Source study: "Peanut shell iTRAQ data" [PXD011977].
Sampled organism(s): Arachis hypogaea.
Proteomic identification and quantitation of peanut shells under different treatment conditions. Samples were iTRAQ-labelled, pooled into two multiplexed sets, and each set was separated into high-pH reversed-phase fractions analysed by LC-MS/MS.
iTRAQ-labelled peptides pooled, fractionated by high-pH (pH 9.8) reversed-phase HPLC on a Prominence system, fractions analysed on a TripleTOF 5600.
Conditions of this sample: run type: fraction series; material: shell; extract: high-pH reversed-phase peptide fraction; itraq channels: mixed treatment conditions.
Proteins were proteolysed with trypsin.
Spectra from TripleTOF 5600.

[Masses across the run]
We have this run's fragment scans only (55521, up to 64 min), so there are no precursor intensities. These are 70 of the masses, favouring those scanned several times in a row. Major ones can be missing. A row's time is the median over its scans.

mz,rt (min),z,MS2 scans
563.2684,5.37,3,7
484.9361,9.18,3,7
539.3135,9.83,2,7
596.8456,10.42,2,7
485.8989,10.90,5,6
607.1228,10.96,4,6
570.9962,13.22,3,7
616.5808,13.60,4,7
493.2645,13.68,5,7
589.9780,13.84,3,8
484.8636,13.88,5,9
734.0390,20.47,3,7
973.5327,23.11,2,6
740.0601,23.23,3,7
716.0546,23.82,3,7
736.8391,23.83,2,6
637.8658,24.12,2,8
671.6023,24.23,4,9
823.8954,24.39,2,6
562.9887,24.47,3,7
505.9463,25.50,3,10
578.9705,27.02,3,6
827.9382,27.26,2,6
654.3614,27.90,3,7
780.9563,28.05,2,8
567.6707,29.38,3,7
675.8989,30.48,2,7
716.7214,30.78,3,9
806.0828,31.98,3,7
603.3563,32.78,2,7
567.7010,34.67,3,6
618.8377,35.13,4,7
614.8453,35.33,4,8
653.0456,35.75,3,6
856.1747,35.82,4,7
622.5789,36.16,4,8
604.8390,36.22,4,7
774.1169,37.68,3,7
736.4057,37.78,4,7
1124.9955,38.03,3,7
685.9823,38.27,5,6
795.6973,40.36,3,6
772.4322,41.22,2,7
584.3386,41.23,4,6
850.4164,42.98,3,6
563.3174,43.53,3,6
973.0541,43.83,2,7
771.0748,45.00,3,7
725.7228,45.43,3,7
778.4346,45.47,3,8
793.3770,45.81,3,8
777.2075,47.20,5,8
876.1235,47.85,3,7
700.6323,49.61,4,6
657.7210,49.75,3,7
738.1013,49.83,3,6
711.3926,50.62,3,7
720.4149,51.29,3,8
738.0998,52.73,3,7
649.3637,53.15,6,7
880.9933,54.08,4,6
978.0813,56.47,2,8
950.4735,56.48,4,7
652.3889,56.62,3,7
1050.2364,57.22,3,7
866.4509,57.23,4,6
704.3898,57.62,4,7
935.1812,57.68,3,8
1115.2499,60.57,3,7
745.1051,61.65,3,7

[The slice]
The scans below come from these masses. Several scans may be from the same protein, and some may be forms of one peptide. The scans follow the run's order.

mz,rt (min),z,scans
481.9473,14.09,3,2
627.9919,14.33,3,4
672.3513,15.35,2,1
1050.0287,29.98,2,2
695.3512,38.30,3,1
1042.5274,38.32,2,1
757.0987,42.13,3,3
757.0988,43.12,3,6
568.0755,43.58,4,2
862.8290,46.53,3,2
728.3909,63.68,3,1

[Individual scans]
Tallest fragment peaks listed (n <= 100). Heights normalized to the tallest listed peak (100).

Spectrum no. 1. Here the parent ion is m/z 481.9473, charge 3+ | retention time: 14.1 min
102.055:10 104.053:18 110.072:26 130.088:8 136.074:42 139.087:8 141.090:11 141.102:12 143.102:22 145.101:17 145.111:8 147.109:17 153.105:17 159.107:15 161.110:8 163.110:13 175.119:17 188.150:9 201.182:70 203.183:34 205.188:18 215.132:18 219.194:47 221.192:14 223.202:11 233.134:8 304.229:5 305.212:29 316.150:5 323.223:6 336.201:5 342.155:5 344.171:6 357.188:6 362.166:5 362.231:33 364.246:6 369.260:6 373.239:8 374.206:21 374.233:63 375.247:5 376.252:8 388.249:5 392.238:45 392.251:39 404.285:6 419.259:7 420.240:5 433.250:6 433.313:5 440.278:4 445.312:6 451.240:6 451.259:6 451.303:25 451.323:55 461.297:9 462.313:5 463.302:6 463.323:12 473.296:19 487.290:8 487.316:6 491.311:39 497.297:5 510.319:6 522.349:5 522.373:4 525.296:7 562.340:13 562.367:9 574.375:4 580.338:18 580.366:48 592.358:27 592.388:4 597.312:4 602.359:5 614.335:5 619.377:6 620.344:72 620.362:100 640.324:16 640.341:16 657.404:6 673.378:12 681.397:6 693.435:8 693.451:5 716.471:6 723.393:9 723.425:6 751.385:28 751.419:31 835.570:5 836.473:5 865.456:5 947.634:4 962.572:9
Candidate peptides: {"[iTRAQ8plex]-SVEMLEK[iTRAQ8plex]": 0.99}
From: Pyruvate kinase (Ahy_A05g023588, A0A445D3V5)
Identified fragments:
mz,ion
102.055,imm. E
104.053,imm. M
392.251,b1
433.313,y1-H2O
451.323,y1
463.323,a2
580.366,y2
620.362,b3
693.451,y3

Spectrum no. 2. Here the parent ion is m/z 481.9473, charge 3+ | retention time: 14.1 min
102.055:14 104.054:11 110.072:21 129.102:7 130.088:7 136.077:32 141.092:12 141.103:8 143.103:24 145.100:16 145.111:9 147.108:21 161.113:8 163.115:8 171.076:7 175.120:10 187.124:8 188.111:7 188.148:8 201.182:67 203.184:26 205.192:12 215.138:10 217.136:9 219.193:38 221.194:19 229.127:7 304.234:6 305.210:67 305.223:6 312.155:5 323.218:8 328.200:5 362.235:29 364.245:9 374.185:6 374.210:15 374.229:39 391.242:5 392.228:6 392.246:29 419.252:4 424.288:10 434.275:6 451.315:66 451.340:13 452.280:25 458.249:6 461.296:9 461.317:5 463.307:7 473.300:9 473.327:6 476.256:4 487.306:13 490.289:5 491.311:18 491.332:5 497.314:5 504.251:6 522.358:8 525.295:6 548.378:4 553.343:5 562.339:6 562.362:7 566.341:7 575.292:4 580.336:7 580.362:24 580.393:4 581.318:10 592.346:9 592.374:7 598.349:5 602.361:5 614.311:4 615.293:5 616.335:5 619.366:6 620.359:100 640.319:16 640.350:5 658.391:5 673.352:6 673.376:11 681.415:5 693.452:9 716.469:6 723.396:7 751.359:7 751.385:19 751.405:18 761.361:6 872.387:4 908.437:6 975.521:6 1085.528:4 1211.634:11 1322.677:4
Same precursor as scan 1 and at about the same time. Shared peaks include scan 1's b1, b3, y1, y2 and y3.
Candidate peptides: {"[iTRAQ8plex]-SVEMLEK[iTRAQ8plex]": 0.99}
From: Pyruvate kinase (Ahy_A05g023588, A0A445D3V5)
Identified fragments:
mz,ion
102.055,imm. E
104.054,imm. M
364.245,a1
392.246,b1
451.315,y1
473.300,b2-H2O
491.311,b2
580.362,y2
620.359,b3
693.452,y3
751.405,b4
975.521,b6-H2O

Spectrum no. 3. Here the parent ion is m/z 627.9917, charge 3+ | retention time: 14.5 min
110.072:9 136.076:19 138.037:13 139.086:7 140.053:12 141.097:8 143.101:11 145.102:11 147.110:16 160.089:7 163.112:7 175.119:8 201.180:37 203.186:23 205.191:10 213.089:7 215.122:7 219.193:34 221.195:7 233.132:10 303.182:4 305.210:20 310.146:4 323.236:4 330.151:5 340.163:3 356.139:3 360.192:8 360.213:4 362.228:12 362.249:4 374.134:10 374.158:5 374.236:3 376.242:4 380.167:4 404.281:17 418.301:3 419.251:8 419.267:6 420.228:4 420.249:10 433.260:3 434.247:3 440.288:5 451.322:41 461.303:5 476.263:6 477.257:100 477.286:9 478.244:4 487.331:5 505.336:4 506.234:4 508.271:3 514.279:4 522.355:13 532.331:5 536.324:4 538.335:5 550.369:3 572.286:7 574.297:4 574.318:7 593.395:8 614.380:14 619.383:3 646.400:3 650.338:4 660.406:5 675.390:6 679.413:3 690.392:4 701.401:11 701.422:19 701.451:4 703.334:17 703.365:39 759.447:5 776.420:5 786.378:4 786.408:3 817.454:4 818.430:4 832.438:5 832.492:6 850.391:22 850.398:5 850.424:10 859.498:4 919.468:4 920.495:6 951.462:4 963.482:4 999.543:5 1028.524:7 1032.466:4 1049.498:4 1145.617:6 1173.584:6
Candidate peptides: {"[iTRAQ8plex]-GDPEM[Oxidation]ISMSYK[iTRAQ8plex]": 0.99}
From: Pyruvate kinase (Ahy_A05g023588, A0A445D3V5)
Identified fragments:
mz,ion
136.076,imm. Y
305.210,intact tag
362.228,b1
451.322,y1
477.257,b2
508.271,y6-NH3^2+
574.318,b3
614.380,y2
701.422,y3
703.365,b4
832.438,y4
850.391,b5
919.468,y5
963.482,b6

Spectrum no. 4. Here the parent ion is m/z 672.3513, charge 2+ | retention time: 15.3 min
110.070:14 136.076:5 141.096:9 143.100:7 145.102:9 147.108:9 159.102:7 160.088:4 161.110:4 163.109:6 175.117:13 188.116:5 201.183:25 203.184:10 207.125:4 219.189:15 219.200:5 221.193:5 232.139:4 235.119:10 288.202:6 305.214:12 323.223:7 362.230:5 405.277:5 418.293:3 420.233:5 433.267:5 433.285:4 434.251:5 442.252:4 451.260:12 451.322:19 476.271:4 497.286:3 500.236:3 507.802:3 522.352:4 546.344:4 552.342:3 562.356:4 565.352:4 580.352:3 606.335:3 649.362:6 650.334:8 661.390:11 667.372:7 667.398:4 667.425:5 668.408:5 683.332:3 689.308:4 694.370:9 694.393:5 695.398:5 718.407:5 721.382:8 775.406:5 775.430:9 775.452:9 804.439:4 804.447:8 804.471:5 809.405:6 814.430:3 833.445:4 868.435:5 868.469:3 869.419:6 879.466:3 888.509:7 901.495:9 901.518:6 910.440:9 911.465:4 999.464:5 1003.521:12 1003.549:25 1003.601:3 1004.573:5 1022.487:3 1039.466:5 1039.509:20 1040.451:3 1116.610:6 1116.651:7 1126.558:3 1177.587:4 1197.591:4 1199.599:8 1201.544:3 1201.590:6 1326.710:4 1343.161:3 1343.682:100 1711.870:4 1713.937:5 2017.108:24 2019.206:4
Candidate peptides: {"[iTRAQ8plex]-ETDAFMVAR": 0.90}
From: Pyruvate kinase (Ahy_A05g023588, A0A445D3V5)
Identified fragments:
mz,ion
175.117,y1
305.214,intact tag
434.251,b1
476.271,y4
650.334,b3
694.370,y6
809.405,y7
868.435,b5
910.440,y8
999.464,b6
Likely interfering peptide: [iTRAQ8plex]-GALDGGLDIPHSEK[iTRAQ8plex] [z=3] - b5 718.407, b6 775.430, y4 804.447, b7 888.509

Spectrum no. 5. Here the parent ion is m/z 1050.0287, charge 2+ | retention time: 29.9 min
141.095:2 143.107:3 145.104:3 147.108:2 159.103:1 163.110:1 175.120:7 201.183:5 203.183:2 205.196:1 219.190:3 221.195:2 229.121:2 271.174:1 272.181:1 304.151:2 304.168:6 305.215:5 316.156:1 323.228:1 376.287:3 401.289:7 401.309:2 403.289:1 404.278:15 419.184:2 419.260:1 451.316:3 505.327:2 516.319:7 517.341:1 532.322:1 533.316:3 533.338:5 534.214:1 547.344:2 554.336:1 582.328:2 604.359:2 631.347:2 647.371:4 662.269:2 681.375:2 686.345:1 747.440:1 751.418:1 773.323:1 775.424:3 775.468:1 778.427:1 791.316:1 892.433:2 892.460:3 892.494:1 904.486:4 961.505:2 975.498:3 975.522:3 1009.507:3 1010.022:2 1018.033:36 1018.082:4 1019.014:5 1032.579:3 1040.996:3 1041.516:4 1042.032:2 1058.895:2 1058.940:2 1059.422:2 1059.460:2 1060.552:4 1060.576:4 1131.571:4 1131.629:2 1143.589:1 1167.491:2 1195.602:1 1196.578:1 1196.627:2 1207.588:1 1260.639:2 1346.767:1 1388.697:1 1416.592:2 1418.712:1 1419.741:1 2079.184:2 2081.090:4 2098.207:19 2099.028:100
Candidate peptides: {"[iTRAQ8plex]-VENQEGVM[Oxidation]NFDDILR": 0.99}
From: Pyruvate kinase (Ahy_A05g023588, A0A445D3V5)
Identified fragments:
mz,ion
175.120,y1
271.174,y2-NH3
305.215,intact tag
376.287,a1
401.289,y3
404.278,b1
505.327,a2
516.319,y4
533.316,b2
631.347,y5
647.371,b3
747.440,a4
775.424,b4
778.427,y6
892.460,y7
904.486,b5
961.505,b6
975.498,y8-CH4SO
1018.033,p-CH4SO^2+
1041.516,p-NH3^2+
1060.552,b7
1195.602,y10
1207.588,b8
1388.697,y12-CH4SO

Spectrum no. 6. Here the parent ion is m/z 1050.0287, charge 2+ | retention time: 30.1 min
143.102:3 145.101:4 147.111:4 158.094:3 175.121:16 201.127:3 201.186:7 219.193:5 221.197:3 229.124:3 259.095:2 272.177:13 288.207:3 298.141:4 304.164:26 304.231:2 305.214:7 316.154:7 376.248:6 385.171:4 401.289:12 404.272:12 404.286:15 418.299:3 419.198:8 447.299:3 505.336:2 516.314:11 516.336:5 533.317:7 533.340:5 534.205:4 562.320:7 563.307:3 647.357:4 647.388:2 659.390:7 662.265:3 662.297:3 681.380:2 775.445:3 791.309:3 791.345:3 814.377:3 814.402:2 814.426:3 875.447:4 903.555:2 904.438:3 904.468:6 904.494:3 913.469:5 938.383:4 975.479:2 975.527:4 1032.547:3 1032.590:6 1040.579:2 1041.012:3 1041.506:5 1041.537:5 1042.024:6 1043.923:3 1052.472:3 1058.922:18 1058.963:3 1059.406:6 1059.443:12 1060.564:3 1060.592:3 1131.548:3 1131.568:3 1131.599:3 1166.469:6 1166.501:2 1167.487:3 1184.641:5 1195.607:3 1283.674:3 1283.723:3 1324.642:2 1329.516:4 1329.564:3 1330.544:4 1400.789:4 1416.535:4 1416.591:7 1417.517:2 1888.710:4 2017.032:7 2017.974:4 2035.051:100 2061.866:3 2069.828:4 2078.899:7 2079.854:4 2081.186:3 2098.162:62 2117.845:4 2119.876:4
The same precursor as scan 5 and at about the same time. Shared peaks include scan 5's b2, b3, b5, b7, y1, y3, y4 and y10.
Candidate peptides: {"[iTRAQ8plex]-VENQEGVM[Oxidation]NFDDILR": 0.90}
From: Pyruvate kinase (Ahy_A05g023588, A0A445D3V5)
Identified fragments:
mz,ion
158.094,y1-NH3
175.121,y1
288.207,y2
305.214,intact tag
401.289,y3
404.286,b1
505.336,a2
516.314,y4
533.317,b2
647.357,b3
775.445,b4
875.447,y7-NH3
904.468,b5
1041.012,p-H2O^2+
1041.506,p-NH3^2+
1060.564,b7
1195.607,y10
1324.642,y11

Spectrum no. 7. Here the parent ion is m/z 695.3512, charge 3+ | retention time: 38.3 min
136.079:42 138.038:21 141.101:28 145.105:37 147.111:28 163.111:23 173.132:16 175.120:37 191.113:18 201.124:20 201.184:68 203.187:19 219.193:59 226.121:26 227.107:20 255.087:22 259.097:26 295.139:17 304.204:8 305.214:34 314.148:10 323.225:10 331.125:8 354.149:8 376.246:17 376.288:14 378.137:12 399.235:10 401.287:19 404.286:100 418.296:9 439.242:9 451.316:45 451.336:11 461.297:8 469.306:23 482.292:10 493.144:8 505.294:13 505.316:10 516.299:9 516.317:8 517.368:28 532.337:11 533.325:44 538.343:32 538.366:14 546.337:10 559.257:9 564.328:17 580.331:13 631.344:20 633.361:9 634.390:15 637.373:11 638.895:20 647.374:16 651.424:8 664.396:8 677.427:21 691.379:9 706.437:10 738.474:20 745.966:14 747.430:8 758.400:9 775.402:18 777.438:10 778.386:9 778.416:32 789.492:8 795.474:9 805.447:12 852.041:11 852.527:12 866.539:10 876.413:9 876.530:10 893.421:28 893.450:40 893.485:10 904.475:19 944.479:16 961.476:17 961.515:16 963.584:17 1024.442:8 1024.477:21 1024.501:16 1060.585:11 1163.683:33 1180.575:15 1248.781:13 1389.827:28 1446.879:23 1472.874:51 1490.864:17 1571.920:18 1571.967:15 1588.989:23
Relative to scan 5, this peptide measures about 15.01 Da lighter. Recurring here: that scan's b2, b3, b5, y1, y3, y4, y5 and y6. Shifted by that mass: that scan's y10 to 1180.575.
Candidate peptides: {"[iTRAQ8plex]-VENQEGVMN[Deamidated]FDDILR": 0.99}
From: Pyruvate kinase (Ahy_A05g023588, A0A445D3V5)
Identified fragments:
mz,ion
175.120,y1
305.214,intact tag
376.288,a1
401.287,y3
404.286,b1
516.317,y4
533.325,b2
631.344,y5
647.374,b3
758.400,b4-NH3
778.416,y6
876.413,y7-NH3
893.450,y7
904.475,b5
944.479,b6-NH3
961.476,b6
1024.477,y8
1060.585,b7
1180.575,y10

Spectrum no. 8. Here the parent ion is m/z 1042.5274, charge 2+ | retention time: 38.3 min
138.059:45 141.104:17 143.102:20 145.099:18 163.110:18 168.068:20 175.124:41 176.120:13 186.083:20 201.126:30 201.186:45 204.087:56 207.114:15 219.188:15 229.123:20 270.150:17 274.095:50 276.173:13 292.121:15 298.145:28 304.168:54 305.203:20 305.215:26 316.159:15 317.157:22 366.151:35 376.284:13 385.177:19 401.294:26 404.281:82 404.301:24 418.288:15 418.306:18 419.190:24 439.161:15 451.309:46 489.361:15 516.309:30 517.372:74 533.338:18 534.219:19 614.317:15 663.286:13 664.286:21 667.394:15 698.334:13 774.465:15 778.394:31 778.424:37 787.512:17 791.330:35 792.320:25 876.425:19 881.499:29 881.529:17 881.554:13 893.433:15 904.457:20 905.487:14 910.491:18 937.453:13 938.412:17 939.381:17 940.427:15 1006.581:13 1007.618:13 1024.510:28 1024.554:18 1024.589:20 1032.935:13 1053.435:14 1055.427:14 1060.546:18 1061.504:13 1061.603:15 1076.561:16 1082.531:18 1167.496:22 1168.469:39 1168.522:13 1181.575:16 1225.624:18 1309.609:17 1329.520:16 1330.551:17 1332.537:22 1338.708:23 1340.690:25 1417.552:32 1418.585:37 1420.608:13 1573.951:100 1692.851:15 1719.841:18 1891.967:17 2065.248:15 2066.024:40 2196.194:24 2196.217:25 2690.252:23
The same neutral mass as scan 7, in a different charge state and at about the same time. The peaks in common include that scan's b1, b5, y3, y4, y6 and y7.
Candidate peptides: {"[iTRAQ8plex]-VENQEGVMN[Deamidated]FDDILR": 0.65}
From: Pyruvate kinase (Ahy_A05g023588, A0A445D3V5), if the peptide is right
Identified fragments:
mz,ion
376.284,a1
401.294,y3
404.281,b1
516.309,y4
614.317,y5-NH3
778.424,y6
876.425,y7-NH3
893.433,y7
904.457,b5
1060.546,b7
1309.609,y11

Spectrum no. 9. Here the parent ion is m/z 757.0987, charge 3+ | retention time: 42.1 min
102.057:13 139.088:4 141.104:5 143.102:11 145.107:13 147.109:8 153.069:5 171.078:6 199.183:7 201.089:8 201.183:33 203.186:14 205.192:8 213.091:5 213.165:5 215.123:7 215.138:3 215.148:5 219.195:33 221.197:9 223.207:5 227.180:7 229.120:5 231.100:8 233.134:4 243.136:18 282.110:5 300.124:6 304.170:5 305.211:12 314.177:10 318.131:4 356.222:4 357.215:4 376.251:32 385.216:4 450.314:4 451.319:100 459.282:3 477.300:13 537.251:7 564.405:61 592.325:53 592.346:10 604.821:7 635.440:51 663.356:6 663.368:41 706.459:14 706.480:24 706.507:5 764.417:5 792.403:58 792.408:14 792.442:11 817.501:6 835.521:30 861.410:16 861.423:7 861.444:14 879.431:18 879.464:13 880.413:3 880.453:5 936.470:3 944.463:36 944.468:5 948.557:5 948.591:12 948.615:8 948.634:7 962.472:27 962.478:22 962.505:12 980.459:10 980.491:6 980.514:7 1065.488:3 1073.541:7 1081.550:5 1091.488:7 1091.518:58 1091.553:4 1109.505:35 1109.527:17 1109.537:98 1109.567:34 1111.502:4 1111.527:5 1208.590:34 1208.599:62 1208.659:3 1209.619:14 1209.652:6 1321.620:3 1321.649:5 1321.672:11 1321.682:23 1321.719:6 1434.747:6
Candidate peptides: {"[iTRAQ8plex]-ATDAESTEVILEAALK[iTRAQ8plex]": 0.99}
From: Pyruvate kinase (Ahy_A05g023588, A0A445D3V5)
Identified fragments:
mz,ion
201.089,internal AE
215.138,internal LE-CO
229.120,internal EV
231.100,internal TE
243.136,internal LE
305.211,intact tag
318.131,internal EST
356.222,internal ILE
376.251,b1
451.319,y1
459.282,b2-H2O
477.300,b2
564.405,y2
592.325,b3
635.440,y3
663.356,b4
706.480,y4
792.403,b5
817.501,y5-H2O
835.521,y5
861.423,b6-H2O
879.431,b6
948.615,y6
962.472,b7-H2O
980.491,b7
1091.518,b8-H2O
1109.527,b8
1208.599,b9
1321.682,b10
1434.747,b11

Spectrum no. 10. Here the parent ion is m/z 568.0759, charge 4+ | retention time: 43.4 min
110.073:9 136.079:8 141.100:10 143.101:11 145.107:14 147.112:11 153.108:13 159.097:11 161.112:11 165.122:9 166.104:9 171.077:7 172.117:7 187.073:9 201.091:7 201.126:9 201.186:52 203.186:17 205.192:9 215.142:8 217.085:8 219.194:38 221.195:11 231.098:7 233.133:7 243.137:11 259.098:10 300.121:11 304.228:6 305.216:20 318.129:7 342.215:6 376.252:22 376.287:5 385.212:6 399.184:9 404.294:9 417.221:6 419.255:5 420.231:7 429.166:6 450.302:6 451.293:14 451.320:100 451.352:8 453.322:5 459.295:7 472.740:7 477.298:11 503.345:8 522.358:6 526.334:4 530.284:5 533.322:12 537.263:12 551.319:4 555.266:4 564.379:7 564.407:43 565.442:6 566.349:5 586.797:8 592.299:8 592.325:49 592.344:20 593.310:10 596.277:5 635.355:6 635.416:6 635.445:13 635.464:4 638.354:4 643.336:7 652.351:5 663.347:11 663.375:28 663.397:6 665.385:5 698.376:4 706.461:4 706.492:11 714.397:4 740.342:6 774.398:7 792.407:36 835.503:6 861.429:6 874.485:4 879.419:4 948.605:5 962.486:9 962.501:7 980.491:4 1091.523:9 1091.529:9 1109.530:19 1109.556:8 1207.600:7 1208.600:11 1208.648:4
The same neutral mass as scan 9, at another charge. Recurring here: that scan's b5, b7, b8, b9, y1, y2, y3 and y6.
Candidate peptides: {"[iTRAQ8plex]-ATDAESTEVILEAALK[iTRAQ8plex]": 0.99}
From: Pyruvate kinase (Ahy_A05g023588, A0A445D3V5)
Identified fragments:
mz,ion
300.121,internal EST-H2O
305.216,intact tag
318.129,internal EST
376.252,b1
385.212,internal LEAA
451.320,y1
459.295,b2-H2O
477.298,b2
564.407,y2
592.325,b3
635.445,y3
774.398,b5-H2O
792.407,b5
861.429,b6-H2O
948.605,y6
962.486,b7-H2O
980.491,b7
1091.523,b8-H2O
1109.530,b8
1208.600,b9

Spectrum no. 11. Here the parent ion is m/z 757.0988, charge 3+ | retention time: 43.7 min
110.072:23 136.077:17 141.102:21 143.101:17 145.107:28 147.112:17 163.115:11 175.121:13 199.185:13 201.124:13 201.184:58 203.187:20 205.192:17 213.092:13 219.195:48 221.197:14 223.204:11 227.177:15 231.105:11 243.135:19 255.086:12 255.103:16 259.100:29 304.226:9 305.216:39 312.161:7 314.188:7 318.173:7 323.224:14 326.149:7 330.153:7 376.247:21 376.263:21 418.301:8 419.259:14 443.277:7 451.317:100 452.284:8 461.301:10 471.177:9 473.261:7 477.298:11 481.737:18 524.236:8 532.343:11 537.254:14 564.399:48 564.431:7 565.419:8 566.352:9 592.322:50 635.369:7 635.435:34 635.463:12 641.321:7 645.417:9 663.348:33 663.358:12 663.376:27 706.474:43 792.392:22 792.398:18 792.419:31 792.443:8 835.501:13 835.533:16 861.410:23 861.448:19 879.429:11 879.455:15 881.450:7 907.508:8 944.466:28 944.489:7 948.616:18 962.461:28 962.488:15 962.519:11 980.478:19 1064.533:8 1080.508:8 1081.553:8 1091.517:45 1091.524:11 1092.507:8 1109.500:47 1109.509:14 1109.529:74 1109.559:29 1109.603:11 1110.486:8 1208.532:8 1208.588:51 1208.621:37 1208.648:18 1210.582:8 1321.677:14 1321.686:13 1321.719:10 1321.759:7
The same neutral mass as scan 10, in a different charge state and at about the same time. Recurring here: scan 10's b5, b7, b8, b9, y1, y2, y3 and y6.
Candidate peptides: {"[iTRAQ8plex]-ATDAESTEVILEAALK[iTRAQ8plex]": 0.99}
From: Pyruvate kinase (Ahy_A05g023588, A0A445D3V5)
Identified fragments:
mz,ion
376.247,b1
451.317,y1
477.298,b2
564.399,y2
592.322,b3
635.435,y3
663.358,b4
706.474,y4
792.398,b5
861.410,b6-H2O
879.429,b6
948.616,y6
962.461,b7-H2O
980.478,b7
1091.517,b8-H2O
1109.529,b8
1208.588,b9
1321.677,b10

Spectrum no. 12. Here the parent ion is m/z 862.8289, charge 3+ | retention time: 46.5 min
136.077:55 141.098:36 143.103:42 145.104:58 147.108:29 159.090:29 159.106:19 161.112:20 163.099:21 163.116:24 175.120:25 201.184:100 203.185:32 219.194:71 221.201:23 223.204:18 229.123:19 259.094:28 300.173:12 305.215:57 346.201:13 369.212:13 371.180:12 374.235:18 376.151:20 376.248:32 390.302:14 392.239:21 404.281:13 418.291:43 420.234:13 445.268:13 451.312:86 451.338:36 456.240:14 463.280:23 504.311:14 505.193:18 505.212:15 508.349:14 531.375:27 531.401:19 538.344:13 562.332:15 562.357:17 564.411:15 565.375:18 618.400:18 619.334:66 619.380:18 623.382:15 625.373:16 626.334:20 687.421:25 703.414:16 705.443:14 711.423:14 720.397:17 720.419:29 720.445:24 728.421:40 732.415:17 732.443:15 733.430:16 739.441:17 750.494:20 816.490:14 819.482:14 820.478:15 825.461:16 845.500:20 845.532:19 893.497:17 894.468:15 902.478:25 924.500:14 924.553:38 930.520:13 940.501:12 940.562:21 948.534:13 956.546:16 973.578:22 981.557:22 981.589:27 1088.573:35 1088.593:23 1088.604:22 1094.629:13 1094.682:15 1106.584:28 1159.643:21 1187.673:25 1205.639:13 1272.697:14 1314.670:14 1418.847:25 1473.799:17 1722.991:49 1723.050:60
Candidate peptides: {"[iTRAQ8plex]-SAVGTVEGTVTSVLGPVYNK[iTRAQ8plex]": 0.99}
From: REF/SRPP-like protein (Ahy_B10g101548, A0A444WZR8)
Identified fragments:
mz,ion
136.077,imm. Y
392.239,b1
445.268,b2-H2O
451.312,y1
463.280,b2
562.357,b3
619.380,b4
720.419,b5
728.421,y3
732.415,y11-NH3^2+
819.482,b6
820.478,b6 isotope
924.553,y5
930.520,b7-H2O
948.534,b7
981.557,y6
1088.593,b9-H2O
1106.584,b9
1187.673,b10-H2O

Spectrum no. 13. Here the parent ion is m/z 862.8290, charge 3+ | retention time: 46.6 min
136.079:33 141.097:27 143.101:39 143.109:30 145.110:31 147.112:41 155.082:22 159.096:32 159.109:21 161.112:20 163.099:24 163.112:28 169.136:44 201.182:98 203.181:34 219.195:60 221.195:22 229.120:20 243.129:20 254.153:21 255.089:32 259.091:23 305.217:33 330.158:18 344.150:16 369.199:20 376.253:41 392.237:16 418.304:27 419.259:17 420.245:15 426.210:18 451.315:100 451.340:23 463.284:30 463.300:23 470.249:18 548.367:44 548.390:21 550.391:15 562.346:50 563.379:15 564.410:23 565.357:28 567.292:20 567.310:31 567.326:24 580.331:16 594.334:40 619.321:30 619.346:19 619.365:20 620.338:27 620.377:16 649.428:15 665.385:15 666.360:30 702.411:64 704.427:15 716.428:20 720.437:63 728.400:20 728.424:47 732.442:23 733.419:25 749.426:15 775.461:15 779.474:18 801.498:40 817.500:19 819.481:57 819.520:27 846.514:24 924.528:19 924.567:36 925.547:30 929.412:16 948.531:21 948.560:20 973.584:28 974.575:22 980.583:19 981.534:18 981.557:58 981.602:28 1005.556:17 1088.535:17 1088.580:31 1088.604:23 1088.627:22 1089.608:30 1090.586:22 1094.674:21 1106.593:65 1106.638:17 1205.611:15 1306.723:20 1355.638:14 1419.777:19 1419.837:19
Same precursor as scan 12 and at about the same time. The peaks in common include that scan's b3, b4, b6, b7, b9, y1, y3 and y6.
Candidate peptides: {"[iTRAQ8plex]-SAVGTVEGTVTSVLGPVYNK[iTRAQ8plex]": 0.99}
From: REF/SRPP-like protein (Ahy_B10g101548, A0A444WZR8)
Identified fragments:
mz,ion
392.237,b1
451.315,y1
463.284,b2
562.346,b3
565.357,y2
619.365,b4
702.411,b5-H2O
728.424,y3
819.481,b6
924.528,y5
948.531,b7
981.557,y6
1005.556,b8
1088.580,b9-H2O
1089.608,y19-NH3^2+
1106.593,b9
1306.723,b11

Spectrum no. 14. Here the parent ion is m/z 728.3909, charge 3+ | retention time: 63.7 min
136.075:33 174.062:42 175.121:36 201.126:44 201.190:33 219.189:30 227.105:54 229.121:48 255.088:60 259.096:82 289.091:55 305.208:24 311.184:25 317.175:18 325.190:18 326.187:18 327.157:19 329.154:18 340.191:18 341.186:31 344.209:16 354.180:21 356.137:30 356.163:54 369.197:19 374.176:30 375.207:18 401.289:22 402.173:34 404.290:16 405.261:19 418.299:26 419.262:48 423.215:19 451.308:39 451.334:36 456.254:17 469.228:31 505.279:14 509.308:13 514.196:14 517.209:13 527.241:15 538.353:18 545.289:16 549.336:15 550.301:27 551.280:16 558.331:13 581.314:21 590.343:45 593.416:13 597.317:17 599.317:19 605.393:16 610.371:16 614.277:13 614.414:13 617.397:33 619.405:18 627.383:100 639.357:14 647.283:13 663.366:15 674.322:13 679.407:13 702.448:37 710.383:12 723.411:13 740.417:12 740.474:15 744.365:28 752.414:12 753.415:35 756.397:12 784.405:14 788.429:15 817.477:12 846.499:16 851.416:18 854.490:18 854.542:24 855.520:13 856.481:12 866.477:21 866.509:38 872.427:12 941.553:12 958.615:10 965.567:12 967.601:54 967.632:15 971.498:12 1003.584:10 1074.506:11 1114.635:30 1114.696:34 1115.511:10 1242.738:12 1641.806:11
Candidate peptides: {"[Acetyl]-MDLAPEELQFLNIPEILR": 0.99}
From: Polyadenylate-binding protein 1-B-binding protein (Ahy_A03g010399, A0A445DM61)
Identified fragments:
mz,ion
174.062,b1
175.121,y1
289.091,b2
374.176,a3
401.289,y3
402.173,b3
549.336,y9-NH3^2+
610.371,y5-NH3
627.383,y5
740.474,y6
967.601,y8
1114.696,y9
1242.738,y10

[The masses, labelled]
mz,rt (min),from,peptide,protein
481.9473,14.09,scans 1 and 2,[iTRAQ8plex]-SVEMLEK[iTRAQ8plex],Pyruvate kinase (A0A445D3V5)
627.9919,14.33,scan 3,[iTRAQ8plex]-GDPEM[Oxidation]ISMSYK[iTRAQ8plex],Pyruvate kinase (A0A445D3V5)
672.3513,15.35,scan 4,[iTRAQ8plex]-ETDAFMVAR,Pyruvate kinase (A0A445D3V5)
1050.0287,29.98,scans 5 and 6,[iTRAQ8plex]-VENQEGVM[Oxidation]NFDDILR,Pyruvate kinase (A0A445D3V5)
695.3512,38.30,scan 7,[iTRAQ8plex]-VENQEGVMN[Deamidated]FDDILR,Pyruvate kinase (A0A445D3V5)
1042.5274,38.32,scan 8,[iTRAQ8plex]-VENQEGVMN[Deamidated]FDDILR (uncertain),"Pyruvate kinase (A0A445D3V5), if the peptide is right"
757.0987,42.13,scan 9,[iTRAQ8plex]-ATDAESTEVILEAALK[iTRAQ8plex],Pyruvate kinase (A0A445D3V5)
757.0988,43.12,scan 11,[iTRAQ8plex]-ATDAESTEVILEAALK[iTRAQ8plex],Pyruvate kinase (A0A445D3V5)
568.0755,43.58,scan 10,[iTRAQ8plex]-ATDAESTEVILEAALK[iTRAQ8plex],Pyruvate kinase (A0A445D3V5)
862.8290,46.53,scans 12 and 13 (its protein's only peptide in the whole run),[iTRAQ8plex]-SAVGTVEGTVTSVLGPVYNK[iTRAQ8plex],REF/SRPP-like protein (A0A444WZR8) (rests on one peptide)
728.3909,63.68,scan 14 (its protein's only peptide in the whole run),[Acetyl]-MDLAPEELQFLNIPEILR,Polyadenylate-binding protein 1-B-binding protein (A0A445DM61) (rests on one peptide)

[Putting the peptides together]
- Scans 1, 2, 3, 4, 5, 6, 7, 9, 10 and 11: 5 peptides of Pyruvate kinase (Ahy_A05g023588, A0A445D3V5). These scans cover residues 34-40, 119-129, 241-264 and 463-478 of its 510 residues. Scan 8 may belong here too.